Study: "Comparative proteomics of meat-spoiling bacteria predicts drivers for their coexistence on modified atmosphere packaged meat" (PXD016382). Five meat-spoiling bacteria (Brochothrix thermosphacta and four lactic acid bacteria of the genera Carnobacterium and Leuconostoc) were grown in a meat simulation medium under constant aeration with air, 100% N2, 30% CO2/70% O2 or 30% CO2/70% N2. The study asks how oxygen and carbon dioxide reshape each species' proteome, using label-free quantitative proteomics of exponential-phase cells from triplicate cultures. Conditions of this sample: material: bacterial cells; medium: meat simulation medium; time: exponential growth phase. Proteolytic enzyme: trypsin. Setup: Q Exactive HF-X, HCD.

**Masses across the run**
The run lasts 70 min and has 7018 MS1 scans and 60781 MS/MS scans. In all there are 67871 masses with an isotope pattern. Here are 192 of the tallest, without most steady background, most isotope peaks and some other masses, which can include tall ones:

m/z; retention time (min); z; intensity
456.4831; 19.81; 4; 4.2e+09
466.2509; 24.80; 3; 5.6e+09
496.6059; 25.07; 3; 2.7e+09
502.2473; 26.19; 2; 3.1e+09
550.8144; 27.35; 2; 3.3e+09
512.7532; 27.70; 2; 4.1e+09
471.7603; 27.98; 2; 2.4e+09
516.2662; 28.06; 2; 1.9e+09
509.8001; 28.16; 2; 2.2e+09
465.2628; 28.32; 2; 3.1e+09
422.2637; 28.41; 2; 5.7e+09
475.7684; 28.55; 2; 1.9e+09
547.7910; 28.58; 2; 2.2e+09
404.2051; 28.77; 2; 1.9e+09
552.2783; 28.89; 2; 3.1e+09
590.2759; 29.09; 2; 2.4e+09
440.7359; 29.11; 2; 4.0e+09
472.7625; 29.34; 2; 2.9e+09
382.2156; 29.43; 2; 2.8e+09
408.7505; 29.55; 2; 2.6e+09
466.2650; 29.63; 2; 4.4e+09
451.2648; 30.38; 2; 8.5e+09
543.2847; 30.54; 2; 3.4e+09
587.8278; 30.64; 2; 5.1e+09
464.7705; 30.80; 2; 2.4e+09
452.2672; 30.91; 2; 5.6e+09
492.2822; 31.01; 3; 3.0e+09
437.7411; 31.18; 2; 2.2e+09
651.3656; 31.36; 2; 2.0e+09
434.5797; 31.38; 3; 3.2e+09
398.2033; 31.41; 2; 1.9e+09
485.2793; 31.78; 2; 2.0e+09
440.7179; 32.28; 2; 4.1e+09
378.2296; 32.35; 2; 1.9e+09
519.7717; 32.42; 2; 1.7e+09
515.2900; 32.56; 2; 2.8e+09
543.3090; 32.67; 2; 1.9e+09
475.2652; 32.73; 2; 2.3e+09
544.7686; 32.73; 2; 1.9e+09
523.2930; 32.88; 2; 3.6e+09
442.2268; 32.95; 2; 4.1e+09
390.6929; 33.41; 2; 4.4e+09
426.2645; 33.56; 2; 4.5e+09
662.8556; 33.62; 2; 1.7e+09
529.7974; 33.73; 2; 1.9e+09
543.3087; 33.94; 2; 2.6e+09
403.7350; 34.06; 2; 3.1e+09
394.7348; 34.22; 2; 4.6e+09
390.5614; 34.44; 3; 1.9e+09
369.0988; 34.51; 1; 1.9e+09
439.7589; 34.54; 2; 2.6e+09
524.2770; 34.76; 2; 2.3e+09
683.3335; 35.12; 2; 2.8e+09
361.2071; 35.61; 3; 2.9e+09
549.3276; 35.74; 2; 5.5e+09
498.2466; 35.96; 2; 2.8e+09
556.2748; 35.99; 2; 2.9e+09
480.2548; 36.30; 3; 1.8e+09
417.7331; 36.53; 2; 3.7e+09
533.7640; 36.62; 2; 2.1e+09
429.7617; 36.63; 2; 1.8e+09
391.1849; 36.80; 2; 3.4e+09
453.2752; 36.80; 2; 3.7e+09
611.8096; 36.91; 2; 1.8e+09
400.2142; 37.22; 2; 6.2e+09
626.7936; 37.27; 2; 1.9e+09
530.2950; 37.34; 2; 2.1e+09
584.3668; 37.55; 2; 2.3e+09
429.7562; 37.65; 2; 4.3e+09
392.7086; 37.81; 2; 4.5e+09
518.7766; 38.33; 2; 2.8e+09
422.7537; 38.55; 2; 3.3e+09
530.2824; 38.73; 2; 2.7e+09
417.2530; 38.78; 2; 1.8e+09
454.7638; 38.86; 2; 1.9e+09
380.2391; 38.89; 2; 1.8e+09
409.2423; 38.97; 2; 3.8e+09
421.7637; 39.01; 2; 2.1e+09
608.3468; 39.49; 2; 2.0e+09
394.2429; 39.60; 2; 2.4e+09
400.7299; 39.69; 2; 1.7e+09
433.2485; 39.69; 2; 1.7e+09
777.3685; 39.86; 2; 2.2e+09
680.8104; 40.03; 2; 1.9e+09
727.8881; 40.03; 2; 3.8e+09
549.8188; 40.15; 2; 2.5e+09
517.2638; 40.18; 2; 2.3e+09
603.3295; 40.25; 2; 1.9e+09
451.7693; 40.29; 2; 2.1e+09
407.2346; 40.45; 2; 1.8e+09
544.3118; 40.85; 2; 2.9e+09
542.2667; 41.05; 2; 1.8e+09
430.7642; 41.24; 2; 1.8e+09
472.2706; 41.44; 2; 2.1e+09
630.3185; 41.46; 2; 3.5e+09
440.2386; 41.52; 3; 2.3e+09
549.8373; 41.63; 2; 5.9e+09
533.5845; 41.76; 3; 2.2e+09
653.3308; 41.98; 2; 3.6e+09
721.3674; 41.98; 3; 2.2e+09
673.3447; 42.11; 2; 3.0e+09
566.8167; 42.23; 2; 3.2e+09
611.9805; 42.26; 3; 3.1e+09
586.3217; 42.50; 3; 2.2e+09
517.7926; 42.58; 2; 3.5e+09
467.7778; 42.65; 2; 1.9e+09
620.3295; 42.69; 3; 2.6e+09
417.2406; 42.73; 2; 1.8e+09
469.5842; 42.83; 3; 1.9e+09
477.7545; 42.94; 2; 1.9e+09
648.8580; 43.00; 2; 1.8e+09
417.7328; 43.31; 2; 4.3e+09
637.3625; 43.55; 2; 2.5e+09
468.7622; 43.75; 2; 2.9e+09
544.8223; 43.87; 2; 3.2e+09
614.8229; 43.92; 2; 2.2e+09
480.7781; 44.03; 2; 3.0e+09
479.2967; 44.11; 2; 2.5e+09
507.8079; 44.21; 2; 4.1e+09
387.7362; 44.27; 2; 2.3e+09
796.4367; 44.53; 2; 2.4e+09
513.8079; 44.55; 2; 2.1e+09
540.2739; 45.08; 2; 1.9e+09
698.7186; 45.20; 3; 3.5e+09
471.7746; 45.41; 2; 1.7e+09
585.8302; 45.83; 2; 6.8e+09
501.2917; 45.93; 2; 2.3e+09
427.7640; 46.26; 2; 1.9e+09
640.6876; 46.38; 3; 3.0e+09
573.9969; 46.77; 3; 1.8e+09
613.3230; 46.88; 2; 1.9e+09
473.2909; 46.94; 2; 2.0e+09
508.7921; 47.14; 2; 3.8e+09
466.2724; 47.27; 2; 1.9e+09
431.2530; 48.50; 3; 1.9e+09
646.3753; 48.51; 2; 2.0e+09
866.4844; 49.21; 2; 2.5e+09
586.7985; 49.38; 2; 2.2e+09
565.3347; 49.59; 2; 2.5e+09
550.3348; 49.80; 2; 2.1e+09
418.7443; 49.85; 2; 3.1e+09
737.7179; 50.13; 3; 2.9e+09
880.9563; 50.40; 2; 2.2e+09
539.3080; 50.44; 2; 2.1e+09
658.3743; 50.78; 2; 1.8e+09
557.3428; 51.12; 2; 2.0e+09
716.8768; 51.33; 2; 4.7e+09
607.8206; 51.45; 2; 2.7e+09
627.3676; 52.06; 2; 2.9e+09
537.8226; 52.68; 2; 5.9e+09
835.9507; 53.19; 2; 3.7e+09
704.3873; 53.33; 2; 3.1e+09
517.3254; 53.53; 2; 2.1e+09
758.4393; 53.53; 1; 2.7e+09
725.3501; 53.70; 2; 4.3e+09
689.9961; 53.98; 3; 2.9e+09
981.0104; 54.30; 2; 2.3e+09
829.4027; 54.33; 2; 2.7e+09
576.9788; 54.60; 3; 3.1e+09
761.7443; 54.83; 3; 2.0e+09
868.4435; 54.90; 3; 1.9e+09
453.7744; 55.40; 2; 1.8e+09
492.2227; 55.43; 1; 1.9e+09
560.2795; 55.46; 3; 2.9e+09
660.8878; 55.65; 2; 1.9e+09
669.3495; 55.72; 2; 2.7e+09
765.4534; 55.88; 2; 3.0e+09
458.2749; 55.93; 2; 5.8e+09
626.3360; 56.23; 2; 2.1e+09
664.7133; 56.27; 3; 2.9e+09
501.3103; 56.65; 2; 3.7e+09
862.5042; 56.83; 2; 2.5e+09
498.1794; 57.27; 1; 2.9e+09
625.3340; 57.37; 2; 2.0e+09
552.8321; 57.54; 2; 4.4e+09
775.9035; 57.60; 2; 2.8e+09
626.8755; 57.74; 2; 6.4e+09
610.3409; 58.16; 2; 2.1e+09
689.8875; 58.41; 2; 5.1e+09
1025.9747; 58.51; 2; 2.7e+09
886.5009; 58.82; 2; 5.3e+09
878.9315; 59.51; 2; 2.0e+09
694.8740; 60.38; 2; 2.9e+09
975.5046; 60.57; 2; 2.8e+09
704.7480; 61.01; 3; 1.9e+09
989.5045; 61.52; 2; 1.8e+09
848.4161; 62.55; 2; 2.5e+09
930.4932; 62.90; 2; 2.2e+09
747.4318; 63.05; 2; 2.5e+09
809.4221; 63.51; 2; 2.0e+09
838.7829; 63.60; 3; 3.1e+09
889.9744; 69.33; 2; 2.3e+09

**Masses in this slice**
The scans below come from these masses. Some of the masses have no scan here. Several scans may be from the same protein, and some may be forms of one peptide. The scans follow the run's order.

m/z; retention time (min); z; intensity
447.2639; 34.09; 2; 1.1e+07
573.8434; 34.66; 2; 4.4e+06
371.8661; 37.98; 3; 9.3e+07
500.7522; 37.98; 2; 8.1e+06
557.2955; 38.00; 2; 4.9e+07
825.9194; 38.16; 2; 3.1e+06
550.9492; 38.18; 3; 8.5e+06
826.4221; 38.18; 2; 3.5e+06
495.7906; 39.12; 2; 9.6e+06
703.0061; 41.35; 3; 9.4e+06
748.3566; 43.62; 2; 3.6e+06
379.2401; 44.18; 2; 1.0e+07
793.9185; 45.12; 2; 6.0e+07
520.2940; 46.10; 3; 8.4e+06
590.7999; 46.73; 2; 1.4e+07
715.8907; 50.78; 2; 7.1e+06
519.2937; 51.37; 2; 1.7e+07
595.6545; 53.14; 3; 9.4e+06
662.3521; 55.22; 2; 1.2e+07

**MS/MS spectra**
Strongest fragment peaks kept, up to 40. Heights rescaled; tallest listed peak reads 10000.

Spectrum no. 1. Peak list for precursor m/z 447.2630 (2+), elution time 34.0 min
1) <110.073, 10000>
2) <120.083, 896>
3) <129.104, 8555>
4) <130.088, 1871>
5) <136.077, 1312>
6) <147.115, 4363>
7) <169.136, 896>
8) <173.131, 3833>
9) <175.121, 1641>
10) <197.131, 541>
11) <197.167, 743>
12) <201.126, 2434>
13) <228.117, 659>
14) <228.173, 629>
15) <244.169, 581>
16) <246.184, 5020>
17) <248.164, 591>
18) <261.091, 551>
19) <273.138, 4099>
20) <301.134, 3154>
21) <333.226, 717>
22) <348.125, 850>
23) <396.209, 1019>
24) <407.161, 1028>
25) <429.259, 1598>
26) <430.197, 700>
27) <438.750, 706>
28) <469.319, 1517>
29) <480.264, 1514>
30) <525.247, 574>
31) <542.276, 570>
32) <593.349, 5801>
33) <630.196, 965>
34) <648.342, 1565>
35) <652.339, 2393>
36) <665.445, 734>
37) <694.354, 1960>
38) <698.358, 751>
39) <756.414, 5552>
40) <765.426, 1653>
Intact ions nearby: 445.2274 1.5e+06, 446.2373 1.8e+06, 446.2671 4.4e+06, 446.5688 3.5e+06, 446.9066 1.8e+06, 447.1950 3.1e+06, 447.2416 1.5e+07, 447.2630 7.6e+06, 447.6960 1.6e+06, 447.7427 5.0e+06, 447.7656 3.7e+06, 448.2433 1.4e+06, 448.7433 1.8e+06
Rank 1: KLSGFDVK
Probability correct: 0.99
From: Phosphoglycerate dehydrogenase (KII88_07140, A0AB35G0J6)
Peak labels: y1 (147.115), y2 (246.184), y6 (652.339), y7 (765.426), b6 (648.342), y1-18 (129.104), y1-17 (130.088), y2-18 (228.173), prec-17(2+) (438.750), int SGFD (407.161), immonium F (120.083)

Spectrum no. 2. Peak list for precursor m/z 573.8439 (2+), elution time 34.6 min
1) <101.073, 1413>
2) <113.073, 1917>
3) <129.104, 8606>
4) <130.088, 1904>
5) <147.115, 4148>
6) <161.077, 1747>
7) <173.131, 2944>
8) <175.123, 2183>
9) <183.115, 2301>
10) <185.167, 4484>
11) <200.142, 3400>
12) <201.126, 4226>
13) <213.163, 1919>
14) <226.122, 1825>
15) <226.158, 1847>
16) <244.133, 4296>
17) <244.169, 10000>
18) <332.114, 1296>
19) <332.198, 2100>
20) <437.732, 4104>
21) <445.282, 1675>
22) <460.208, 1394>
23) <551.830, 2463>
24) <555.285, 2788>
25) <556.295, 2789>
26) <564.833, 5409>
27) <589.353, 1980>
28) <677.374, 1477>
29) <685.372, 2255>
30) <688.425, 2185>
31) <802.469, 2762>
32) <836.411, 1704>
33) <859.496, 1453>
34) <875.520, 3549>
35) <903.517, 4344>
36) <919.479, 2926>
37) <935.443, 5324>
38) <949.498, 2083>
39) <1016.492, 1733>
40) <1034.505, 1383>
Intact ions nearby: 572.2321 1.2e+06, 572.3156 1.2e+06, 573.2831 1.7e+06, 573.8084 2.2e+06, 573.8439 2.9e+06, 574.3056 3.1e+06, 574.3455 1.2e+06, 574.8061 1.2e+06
Rank 1: RGIYVVNTPK
Probability correct: 0.99
From: Phosphoglycerate dehydrogenase (KII88_07140, A0AB35G0J6)
Peak labels: y1 (147.115), y2 (244.169), b5 (589.353), b6 (688.425), b7 (802.469), b8 (903.517), y1-18 (129.104), y1-17 (130.088), y2-18 (226.158), a8 (875.520), prec-18(2+) (564.833)

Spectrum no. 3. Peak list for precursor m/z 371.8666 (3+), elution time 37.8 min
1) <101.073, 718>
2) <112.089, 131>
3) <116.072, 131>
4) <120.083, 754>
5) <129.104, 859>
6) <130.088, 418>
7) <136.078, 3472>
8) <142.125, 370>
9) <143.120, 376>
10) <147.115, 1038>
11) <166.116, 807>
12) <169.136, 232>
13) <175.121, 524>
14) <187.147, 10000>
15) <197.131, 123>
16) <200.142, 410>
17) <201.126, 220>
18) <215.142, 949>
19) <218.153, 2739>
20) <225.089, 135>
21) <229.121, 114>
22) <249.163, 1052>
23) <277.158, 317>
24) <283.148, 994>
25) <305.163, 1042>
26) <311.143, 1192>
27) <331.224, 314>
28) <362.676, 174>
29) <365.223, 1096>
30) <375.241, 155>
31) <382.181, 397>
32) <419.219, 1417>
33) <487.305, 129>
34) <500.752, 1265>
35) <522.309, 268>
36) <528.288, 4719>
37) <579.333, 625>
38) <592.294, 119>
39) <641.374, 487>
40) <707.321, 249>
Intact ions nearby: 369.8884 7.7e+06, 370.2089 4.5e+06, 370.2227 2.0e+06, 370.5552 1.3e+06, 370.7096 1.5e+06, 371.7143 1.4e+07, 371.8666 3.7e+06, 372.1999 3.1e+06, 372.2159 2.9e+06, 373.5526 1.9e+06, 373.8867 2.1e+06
Rank 1: LYLDYDRR
Probability correct: 0.99
From: Bacteriocin immunity protein (KII88_04695, A0AB35FZ65)
Peak labels: y1 (175.121), y2 (331.224), y2(2+) (166.116), y4(2+) (305.163), y5(2+) (362.676), y6(2+) (419.219), y7(2+) (500.752), b2 (277.158), y4-17 (592.294), y5-17 (707.321), a2 (249.163), immonium R-17 (112.089), immonium Y (136.078)

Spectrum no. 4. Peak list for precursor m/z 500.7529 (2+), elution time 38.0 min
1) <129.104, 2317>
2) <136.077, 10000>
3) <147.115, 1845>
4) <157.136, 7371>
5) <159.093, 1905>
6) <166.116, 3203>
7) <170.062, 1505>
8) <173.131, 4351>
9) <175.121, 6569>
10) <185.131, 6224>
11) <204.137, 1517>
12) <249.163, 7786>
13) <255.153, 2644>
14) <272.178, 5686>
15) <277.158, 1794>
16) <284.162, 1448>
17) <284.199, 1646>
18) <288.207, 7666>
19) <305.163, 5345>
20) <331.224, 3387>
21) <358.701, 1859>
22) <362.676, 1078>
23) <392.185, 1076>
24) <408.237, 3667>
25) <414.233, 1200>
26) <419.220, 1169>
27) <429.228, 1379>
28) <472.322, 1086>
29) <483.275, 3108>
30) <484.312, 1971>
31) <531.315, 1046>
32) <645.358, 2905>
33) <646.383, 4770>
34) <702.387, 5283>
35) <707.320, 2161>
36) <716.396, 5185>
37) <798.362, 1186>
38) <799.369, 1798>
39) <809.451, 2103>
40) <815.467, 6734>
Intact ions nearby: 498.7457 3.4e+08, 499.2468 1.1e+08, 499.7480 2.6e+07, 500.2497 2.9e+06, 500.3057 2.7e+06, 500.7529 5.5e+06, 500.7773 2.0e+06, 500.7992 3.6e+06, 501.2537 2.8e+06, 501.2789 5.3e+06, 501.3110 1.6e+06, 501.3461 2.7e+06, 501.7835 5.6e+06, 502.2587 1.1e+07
Compared with scan 3, the neutral mass is about 113.09 Da lighter. The two peak together, so the shorter may have broken off the longer in the ion source. Shared peaks include that scan's y1, y2, y4(2+), y5(2+) and y6(2+).
Rank 1: YLDYDRR
Probability correct: 0.98
From: Bacteriocin immunity protein (KII88_04695, A0AB35FZ65)
Peak labels: y1 (175.121), y2 (331.224), y4(2+) (305.163), y5(2+) (362.676), y6(2+) (419.220), b2 (277.158), b3 (392.185), y3-17 (429.228), y5-17 (707.320), a2 (249.163), immonium Y (136.077)

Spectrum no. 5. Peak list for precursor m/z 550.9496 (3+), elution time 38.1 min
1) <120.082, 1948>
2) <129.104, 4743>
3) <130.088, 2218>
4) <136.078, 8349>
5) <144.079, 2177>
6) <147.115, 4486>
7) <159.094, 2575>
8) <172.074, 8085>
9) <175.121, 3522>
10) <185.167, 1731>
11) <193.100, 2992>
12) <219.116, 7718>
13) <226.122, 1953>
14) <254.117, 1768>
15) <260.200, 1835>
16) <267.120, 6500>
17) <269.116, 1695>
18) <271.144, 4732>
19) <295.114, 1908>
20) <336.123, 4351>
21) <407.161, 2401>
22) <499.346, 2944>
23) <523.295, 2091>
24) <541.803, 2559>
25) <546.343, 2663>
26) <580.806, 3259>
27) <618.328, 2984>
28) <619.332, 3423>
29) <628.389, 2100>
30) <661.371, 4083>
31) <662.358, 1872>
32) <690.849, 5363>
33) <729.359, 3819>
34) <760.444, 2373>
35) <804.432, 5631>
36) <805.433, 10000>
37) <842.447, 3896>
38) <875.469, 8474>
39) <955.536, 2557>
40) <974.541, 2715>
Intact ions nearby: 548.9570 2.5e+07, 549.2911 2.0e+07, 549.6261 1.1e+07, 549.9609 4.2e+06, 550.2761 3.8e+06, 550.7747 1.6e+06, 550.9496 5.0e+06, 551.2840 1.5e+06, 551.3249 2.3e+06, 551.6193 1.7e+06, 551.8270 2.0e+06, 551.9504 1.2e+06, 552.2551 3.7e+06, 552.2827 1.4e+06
Rank 1: NGVGYDAVDVDAATKR
Probability correct: 0.99
From: Phosphoglycerate dehydrogenase (KII88_07140, A0AB35G0J6)
Peak labels: y1 (175.121), y5 (546.343), y6 (661.371), y7 (760.444), y8 (875.469), y9 (974.541), y10(2+) (523.295), y11(2+) (580.806), y13(2+) (690.849), b2 (172.074), b3 (271.144), b3-17 (254.117), a2 (144.079), int GYD (336.123), int GYDA (407.161), immonium Y (136.078)

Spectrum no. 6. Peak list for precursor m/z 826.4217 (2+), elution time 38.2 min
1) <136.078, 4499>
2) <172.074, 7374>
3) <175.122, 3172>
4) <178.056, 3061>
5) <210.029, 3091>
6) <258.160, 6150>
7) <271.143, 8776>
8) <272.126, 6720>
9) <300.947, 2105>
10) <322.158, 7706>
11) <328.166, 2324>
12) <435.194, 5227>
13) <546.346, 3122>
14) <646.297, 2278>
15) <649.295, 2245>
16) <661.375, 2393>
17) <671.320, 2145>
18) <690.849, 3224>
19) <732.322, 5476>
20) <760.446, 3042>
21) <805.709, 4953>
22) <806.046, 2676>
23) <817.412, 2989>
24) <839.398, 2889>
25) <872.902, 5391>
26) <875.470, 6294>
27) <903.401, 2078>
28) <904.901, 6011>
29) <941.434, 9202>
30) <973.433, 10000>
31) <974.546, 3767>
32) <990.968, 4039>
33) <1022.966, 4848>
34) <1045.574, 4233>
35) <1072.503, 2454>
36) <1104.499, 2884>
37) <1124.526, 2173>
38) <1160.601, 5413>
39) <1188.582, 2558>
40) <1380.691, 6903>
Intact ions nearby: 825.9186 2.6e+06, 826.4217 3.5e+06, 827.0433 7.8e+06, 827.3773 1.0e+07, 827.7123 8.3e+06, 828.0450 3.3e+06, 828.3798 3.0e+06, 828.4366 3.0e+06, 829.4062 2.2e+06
Rank 1: NGVGYDAVDVDAATKR via the M+1 peak
Probability correct: 0.99
From: Phosphoglycerate dehydrogenase (KII88_07140, A0AB35G0J6)
Peak labels: y1 (175.122), y5 (546.346), y6 (661.375), y7 (760.446), y8 (875.470), y9 (974.546), y10 (1045.574), y11 (1160.601), y13 (1380.691), y13(2+) (690.849), b2 (172.074), b3 (271.143), b4 (328.166), b10-17 (973.433), prec-17(2+) (817.412), int VGYD (435.194), immonium Y (136.078)

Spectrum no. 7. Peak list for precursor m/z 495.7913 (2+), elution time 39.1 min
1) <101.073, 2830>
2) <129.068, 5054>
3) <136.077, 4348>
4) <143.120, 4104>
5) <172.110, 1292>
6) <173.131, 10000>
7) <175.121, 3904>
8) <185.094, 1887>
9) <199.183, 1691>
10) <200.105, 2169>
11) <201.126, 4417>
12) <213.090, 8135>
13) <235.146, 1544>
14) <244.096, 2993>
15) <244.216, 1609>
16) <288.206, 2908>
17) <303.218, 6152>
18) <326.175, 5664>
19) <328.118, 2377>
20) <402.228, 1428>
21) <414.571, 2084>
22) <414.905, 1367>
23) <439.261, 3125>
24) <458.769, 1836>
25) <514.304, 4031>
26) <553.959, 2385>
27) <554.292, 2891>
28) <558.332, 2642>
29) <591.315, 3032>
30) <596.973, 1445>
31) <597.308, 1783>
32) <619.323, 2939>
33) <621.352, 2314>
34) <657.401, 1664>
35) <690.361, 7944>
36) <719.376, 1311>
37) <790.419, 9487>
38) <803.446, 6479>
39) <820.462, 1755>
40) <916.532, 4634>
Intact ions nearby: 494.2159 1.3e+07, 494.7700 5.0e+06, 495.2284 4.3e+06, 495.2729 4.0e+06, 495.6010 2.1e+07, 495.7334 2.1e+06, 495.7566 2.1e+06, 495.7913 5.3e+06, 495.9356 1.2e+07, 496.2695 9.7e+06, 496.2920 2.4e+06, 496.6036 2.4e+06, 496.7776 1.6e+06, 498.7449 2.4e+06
Rank 1: GIYVVNTPK
Probability correct: 0.90
From: Phosphoglycerate dehydrogenase (KII88_07140, A0AB35G0J6)
Peak labels: y5 (558.332), y6 (657.401), y7 (820.462), y8-17 (916.532), y8-17(2+) (458.769), b5-18 (514.304), a2 (143.120), immonium Y (136.077)

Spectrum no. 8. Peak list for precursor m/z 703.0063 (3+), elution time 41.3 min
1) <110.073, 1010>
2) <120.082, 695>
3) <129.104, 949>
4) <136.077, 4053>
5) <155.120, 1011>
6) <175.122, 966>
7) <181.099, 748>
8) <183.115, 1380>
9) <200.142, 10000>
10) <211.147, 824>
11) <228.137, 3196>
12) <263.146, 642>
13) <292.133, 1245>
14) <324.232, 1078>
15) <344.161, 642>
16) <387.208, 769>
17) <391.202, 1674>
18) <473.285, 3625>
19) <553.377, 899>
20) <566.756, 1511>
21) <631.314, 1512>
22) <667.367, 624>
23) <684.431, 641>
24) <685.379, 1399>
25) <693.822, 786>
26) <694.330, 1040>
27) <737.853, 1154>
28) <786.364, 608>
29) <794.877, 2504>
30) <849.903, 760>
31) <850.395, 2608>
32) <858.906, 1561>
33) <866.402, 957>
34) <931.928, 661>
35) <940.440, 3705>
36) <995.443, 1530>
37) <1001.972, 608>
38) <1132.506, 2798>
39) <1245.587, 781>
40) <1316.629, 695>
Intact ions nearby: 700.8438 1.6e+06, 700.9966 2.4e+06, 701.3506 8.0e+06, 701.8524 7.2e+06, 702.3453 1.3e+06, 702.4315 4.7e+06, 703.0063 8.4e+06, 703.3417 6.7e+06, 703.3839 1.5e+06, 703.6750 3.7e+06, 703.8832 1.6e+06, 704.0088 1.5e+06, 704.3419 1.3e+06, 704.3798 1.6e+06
Rank 1: NLYQNSAAIHENNWNYR
Probability correct: 0.99
From: Phosphoglycerate dehydrogenase (KII88_07140, A0AB35G0J6)
Peak labels: y1 (175.122), y6 (866.402), y7 (995.443), y8 (1132.506), y8(2+) (566.756), y9 (1245.587), y10 (1316.629), y12(2+) (737.853), y13(2+) (794.877), y14(2+) (858.906), y15(2+) (940.440), b2 (228.137), b3 (391.202), y13-17(2+) (786.364), y14-18(2+) (849.903), y14-17(2+) (850.395), y15-17(2+) (931.928), a2 (200.142), int YQ (292.133), int NSAA (344.161), immonium H (110.073), immonium Y (136.077)

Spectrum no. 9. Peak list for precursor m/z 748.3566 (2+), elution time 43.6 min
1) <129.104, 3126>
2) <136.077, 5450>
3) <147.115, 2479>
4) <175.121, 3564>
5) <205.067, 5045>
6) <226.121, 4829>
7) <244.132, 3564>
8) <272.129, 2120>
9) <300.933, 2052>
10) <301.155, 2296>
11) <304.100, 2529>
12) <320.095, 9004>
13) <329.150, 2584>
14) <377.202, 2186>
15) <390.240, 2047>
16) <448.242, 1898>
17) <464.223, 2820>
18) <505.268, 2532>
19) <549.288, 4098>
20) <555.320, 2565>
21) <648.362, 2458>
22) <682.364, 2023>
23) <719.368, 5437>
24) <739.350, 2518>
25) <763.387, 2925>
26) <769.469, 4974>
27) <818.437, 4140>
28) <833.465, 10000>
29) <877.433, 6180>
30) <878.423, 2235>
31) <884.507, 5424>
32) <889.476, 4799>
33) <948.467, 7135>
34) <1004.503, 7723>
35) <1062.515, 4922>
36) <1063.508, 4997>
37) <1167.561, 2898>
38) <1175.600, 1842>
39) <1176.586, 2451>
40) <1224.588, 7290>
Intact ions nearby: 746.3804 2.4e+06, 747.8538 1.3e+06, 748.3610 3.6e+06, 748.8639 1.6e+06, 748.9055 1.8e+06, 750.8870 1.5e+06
Rank 1: N[Deamidated]GVGYDAVDVDAATK
Probability correct: 0.95
From: Phosphoglycerate dehydrogenase (KII88_07140, A0AB35G0J6)
Peak labels: y1 (147.115), y4 (390.240), y5 (505.268), y7 (719.368), y8 (818.437), y9 (889.476), y10 (1004.503), y11 (1167.561), y12 (1224.588), b3 (272.129), b4 (329.150), y1-18 (129.104), a3 (244.132), a4 (301.155), prec-18(2+) (739.350), immonium Y (136.077)

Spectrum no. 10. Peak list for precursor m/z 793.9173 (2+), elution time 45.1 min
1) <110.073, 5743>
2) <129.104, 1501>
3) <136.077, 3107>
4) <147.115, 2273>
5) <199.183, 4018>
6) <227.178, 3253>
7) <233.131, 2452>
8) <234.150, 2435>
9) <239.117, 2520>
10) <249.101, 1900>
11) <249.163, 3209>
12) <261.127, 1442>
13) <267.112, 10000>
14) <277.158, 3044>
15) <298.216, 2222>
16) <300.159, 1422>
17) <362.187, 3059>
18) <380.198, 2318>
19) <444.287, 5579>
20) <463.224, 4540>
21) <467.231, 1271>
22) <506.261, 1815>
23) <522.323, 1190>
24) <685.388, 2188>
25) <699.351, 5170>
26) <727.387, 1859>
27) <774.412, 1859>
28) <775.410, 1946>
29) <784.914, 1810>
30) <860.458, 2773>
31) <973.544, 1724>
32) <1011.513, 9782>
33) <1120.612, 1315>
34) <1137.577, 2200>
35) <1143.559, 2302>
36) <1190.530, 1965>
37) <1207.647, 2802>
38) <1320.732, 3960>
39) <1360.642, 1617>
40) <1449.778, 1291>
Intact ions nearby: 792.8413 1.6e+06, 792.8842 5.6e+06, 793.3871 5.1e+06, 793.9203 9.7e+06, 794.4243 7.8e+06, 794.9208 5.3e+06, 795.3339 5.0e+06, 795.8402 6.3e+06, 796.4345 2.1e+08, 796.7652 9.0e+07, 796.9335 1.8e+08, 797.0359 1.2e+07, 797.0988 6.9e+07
Rank 1: HELSFLSSNQPLSK
Probability correct: 0.90
From: Bacteriocin immunity protein (KII88_04695, A0AB35FZ65)
Peak labels: y1 (147.115), y2 (234.150), y4 (444.287), y8 (860.458), y9 (973.544), y10 (1120.612), y11 (1207.647), y12 (1320.732), y13 (1449.778), b2 (267.112), b3 (380.198), b4 (467.231), b6 (727.387), b10 (1143.559), y1-18 (129.104), b2-18 (249.101), b3-18 (362.187), a2 (239.117), prec-18(2+) (784.914), immonium H (110.073)

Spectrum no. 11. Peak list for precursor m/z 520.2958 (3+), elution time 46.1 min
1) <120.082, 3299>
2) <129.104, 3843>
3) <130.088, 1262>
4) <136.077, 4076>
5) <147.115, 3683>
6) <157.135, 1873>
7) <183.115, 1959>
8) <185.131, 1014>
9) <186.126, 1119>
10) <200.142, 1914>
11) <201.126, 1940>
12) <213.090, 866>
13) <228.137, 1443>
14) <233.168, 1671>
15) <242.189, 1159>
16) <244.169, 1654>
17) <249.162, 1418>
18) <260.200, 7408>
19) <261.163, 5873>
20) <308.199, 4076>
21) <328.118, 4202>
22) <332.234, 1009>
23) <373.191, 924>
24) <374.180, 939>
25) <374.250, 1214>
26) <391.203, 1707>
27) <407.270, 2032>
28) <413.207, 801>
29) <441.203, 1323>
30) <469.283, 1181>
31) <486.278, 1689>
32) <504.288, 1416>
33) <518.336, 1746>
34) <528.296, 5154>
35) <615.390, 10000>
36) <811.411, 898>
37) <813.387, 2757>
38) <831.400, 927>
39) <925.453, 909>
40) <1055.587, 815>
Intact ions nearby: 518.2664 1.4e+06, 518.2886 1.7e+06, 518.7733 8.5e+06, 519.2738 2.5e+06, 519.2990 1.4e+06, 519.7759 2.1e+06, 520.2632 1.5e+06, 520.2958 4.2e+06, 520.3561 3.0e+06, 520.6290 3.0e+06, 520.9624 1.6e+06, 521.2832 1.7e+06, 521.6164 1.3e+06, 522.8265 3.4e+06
Rank 1: QVYLPDDIPSVGKK
Probability correct: 0.99
From: Phosphoglycerate dehydrogenase (KII88_07140, A0AB35G0J6)
Peak labels: y1 (147.115), y3 (332.234), y5 (518.336), y6 (615.390), y6(2+) (308.199), y10 (1055.587), y10(2+) (528.296), b2 (228.137), b3 (391.203), b4 (504.288), b7 (831.400), y1-18 (129.104), y1-17 (130.088), b3-18 (373.191), b3-17 (374.180), b4-18 (486.278), b7-18 (813.387), a2 (200.142), int GK (186.126), int PD (213.090), int PDD (328.118), int DIPS (413.207), int LPDD (441.203), int PSVGK (469.283), immonium Y (136.077)

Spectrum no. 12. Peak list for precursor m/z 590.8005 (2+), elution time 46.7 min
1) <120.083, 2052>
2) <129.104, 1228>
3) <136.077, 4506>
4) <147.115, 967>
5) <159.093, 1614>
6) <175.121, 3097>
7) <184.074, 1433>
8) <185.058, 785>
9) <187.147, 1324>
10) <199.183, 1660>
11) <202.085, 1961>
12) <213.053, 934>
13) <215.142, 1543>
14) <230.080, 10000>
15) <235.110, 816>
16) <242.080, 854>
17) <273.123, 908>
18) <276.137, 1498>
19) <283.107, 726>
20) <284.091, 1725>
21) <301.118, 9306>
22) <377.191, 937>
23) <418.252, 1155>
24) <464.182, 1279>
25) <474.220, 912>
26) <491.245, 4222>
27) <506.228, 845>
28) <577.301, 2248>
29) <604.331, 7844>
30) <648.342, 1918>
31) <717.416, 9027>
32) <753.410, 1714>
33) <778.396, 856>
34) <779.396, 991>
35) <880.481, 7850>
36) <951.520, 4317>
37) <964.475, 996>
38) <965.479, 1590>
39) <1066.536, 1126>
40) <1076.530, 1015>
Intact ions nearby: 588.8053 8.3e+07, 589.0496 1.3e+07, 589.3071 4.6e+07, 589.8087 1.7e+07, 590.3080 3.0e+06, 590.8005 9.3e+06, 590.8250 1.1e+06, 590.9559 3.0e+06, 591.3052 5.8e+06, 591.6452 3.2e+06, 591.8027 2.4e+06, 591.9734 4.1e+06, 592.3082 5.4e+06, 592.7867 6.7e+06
Rank 1: NDAYLINMAR
Probability correct: 0.99
From: Phosphoglycerate dehydrogenase (KII88_07140, A0AB35G0J6)
Peak labels: y1 (175.121), y4 (491.245), y5 (604.331), y6 (717.416), y7 (880.481), y8 (951.520), b2 (230.080), b3 (301.118), b4 (464.182), y4-17 (474.220), b2-17 (213.053), b3-18 (283.107), b3-17 (284.091), a2 (202.085), a3 (273.123), int AY (235.110), immonium Y (136.077)

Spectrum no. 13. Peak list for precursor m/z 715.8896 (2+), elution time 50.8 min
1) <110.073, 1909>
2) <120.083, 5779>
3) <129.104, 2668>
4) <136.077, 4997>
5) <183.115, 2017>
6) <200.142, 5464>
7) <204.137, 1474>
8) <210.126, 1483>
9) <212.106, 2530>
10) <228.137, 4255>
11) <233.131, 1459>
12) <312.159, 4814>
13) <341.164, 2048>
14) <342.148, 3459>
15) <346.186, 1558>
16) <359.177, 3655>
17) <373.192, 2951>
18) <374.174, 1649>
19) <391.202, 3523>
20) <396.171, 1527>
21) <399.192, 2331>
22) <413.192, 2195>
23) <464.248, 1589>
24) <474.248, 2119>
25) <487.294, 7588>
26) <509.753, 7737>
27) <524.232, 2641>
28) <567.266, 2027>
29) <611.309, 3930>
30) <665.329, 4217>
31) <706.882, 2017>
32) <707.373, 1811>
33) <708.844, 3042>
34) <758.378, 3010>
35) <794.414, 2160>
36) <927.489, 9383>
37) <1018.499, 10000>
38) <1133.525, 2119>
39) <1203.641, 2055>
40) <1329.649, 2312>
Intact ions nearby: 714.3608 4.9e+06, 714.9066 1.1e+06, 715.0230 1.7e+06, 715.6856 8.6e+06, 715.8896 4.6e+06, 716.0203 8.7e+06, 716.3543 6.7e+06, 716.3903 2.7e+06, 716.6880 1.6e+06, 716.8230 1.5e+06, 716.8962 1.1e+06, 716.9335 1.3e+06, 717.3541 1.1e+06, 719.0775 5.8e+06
Compared with scan 11, the neutral mass is about 128.10 Da lighter. Shared peaks include that scan's b2 and b3. Moved by the same mass, divided by the ion's charge: scan 11's y3 to 204.137 (y2 here), y6 to 487.294 (y5 here), y10 to 927.489 (y9 here), y10(2+) to 464.248 (y9(2+) here).
Rank 1: QVYLPDDIPSVGK
Probability correct: 0.90
From: Phosphoglycerate dehydrogenase (KII88_07140, A0AB35G0J6)
Peak labels: y2 (204.137), y5 (487.294), y9 (927.489), y9(2+) (464.248), y11 (1203.641), b2 (228.137), b3 (391.202), y1-18 (129.104), b2-18 (210.126), b3-18 (373.192), b3-17 (374.174), a2 (200.142), prec-18(2+) (706.882), prec-17(2+) (707.373), immonium Y (136.077)
Probably co-isolated: NPFAGEISPVDPYFHQNGR, 3+, precursor 715.69. Ions: b2 (212.106), y3 (346.186), b3 (359.177), y4 (474.248), y5 (611.309), y6 (758.378), y8 (1018.499), y9 (1133.525), y11 (1329.649)

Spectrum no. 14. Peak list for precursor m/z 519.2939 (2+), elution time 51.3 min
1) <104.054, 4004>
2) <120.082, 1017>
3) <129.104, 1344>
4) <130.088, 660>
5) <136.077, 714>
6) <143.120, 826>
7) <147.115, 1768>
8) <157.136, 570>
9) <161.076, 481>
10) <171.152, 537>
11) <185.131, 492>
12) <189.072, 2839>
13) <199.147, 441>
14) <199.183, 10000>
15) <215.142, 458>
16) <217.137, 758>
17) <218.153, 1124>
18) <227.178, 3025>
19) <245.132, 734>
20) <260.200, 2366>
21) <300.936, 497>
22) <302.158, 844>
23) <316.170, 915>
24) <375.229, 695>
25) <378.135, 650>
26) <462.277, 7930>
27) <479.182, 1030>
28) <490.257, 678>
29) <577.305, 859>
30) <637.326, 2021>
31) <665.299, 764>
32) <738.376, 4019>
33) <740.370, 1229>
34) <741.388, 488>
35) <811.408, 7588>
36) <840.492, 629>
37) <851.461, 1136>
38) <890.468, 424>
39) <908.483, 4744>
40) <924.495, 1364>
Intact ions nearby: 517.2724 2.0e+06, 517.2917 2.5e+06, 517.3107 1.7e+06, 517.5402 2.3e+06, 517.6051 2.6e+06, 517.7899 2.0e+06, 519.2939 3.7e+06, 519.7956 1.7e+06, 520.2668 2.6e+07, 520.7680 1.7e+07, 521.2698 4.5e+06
Rank 1: IIAYDPFAK
Probability correct: 0.99
From: Phosphoglycerate dehydrogenase (KII88_07140, A0AB35G0J6)
Peak labels: y1 (147.115), y2 (218.153), y4 (462.277), y5 (577.305), y6 (740.370), y7 (811.408), y8 (924.495), b2 (227.178), y1-18 (129.104), y1-17 (130.088), a2 (199.183), int IA-28 (157.136), int IA (185.131), int PF-28 (217.137), int PF (245.132), int PFA (316.170), immonium F (120.082), immonium Y (136.077)
Probably co-isolated: MGLTFDDIK, 2+, precursor 520.27. Ions: b2 (189.072), y2 (260.200), b3 (302.158), y3 (375.229), y4 (490.257), y5 (637.326), y6 (738.376), y7 (851.461), y8 (908.483)

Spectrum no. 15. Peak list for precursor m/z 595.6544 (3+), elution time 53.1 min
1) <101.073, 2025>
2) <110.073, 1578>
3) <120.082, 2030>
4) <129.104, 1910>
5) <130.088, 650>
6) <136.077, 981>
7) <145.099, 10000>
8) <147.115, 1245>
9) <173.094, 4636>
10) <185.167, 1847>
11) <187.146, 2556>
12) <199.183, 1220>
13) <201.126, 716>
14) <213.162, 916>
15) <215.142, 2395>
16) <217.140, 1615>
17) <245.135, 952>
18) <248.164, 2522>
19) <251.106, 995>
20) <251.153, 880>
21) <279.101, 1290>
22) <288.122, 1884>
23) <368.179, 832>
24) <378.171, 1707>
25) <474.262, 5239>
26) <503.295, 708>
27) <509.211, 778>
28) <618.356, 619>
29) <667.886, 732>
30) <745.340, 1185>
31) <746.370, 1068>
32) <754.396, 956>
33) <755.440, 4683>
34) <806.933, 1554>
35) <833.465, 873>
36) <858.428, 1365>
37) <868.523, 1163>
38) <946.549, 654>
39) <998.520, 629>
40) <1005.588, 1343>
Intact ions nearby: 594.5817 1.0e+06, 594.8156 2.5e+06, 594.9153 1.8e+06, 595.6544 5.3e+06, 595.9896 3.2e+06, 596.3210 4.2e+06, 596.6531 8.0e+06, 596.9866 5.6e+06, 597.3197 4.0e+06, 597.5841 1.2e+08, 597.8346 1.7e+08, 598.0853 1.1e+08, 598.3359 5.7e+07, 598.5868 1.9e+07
Rank 1: TADYVMVHLPAIPETK
Probability correct: 0.99
From: Phosphoglycerate dehydrogenase (KII88_07140, A0AB35G0J6)
Peak labels: y1 (147.115), y2 (248.164), y4 (474.262), y7 (755.440), y8 (868.523), y9 (1005.588), y9(2+) (503.295), y11(2+) (618.356), y12(2+) (667.886), y14(2+) (806.933), b2 (173.094), b3 (288.122), y1-18 (129.104), y1-17 (130.088), a2 (145.099), int DY-28 (251.106), int HL (251.153), int DY (279.101), int MVH (368.179), int DYV (378.171), int DYVM (509.211), immonium H (110.073), immonium Y (136.077)

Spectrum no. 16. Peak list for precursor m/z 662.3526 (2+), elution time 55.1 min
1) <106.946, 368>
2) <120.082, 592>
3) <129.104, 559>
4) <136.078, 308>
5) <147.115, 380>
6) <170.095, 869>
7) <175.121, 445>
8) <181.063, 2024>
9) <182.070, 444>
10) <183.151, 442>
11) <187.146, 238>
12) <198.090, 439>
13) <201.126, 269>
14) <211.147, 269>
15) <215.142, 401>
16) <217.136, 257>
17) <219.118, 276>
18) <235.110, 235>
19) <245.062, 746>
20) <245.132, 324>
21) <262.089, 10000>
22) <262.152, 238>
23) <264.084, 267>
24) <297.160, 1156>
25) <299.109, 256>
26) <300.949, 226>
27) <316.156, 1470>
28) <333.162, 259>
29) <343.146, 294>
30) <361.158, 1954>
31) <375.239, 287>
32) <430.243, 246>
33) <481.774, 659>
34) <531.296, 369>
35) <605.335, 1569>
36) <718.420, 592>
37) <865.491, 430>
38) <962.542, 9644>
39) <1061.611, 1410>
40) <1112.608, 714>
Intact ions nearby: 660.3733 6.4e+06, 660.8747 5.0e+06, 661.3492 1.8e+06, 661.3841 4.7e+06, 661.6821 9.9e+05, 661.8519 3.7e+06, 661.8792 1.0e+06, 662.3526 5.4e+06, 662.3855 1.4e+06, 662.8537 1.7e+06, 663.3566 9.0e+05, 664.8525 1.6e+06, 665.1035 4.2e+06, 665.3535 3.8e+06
Rank 1: NM[Oxidation]VPFLTELSR via the M+1 peak
Probability correct: 0.99
From: Bacteriocin immunity protein (KII88_04695, A0AB35FZ65)
Peak labels: y1 (175.121), y2 (262.152), y3 (375.239), y5 (605.335), y6 (718.420), y7 (865.491), y8 (962.542), y8(2+) (481.774), y9 (1061.611), b2 (262.089), b3 (361.158), b2-64 (198.090), b2-17 (245.062), b3-64 (297.160), b3-18 (343.146), a3 (333.162), int LT-28 (187.146), int LS (201.126), int LT (215.142), int PF-28 (217.136), int PF (245.132), immonium F (120.082)

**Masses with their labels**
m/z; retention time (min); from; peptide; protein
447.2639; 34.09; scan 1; KLSGFDVK; Phosphoglycerate dehydrogenase (A0AB35G0J6)
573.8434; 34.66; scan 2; RGIYVVNTPK; Phosphoglycerate dehydrogenase (A0AB35G0J6)
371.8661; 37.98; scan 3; LYLDYDRR; Bacteriocin immunity protein (A0AB35FZ65)
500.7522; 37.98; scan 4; YLDYDRR; Bacteriocin immunity protein (A0AB35FZ65)
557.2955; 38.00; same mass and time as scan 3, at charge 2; LYLDYDRR; Bacteriocin immunity protein (A0AB35FZ65)
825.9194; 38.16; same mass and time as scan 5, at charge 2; NGVGYDAVDVDAATKR; Phosphoglycerate dehydrogenase (A0AB35G0J6)
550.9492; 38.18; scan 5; NGVGYDAVDVDAATKR; Phosphoglycerate dehydrogenase (A0AB35G0J6)
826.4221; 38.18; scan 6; NGVGYDAVDVDAATKR via the M+1 peak; Phosphoglycerate dehydrogenase (A0AB35G0J6)
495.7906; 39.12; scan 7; GIYVVNTPK; Phosphoglycerate dehydrogenase (A0AB35G0J6)
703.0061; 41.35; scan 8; NLYQNSAAIHENNWNYR; Phosphoglycerate dehydrogenase (A0AB35G0J6)
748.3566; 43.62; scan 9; N[Deamidated]GVGYDAVDVDAATK; Phosphoglycerate dehydrogenase (A0AB35G0J6)
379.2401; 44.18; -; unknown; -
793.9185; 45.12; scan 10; HELSFLSSNQPLSK; Bacteriocin immunity protein (A0AB35FZ65)
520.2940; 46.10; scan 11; QVYLPDDIPSVGKK; Phosphoglycerate dehydrogenase (A0AB35G0J6)
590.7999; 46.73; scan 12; NDAYLINMAR; Phosphoglycerate dehydrogenase (A0AB35G0J6)
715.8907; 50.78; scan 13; QVYLPDDIPSVGK; Phosphoglycerate dehydrogenase (A0AB35G0J6)
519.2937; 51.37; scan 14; IIAYDPFAK; Phosphoglycerate dehydrogenase (A0AB35G0J6)
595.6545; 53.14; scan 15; TADYVMVHLPAIPETK; Phosphoglycerate dehydrogenase (A0AB35G0J6)
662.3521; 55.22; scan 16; NM[Oxidation]VPFLTELSR via the M+1 peak; Bacteriocin immunity protein (A0AB35FZ65)

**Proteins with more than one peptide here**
- Scans 1, 2, 5, 6, 7, 8, 9, 11, 12, 13, 14 and 15: 11 peptides of Phosphoglycerate dehydrogenase (KII88_07140, A0AB35G0J6). These scans cover residues 4-17, 71-95, 115-131, 159-175, 191-206 and 219-228 of its 313 residues.
- Scans 3, 4, 10 and 16: 4 peptides of Bacteriocin immunity protein (KII88_04695, A0AB35FZ65). These scans cover residues 51-83 of its 100 residues.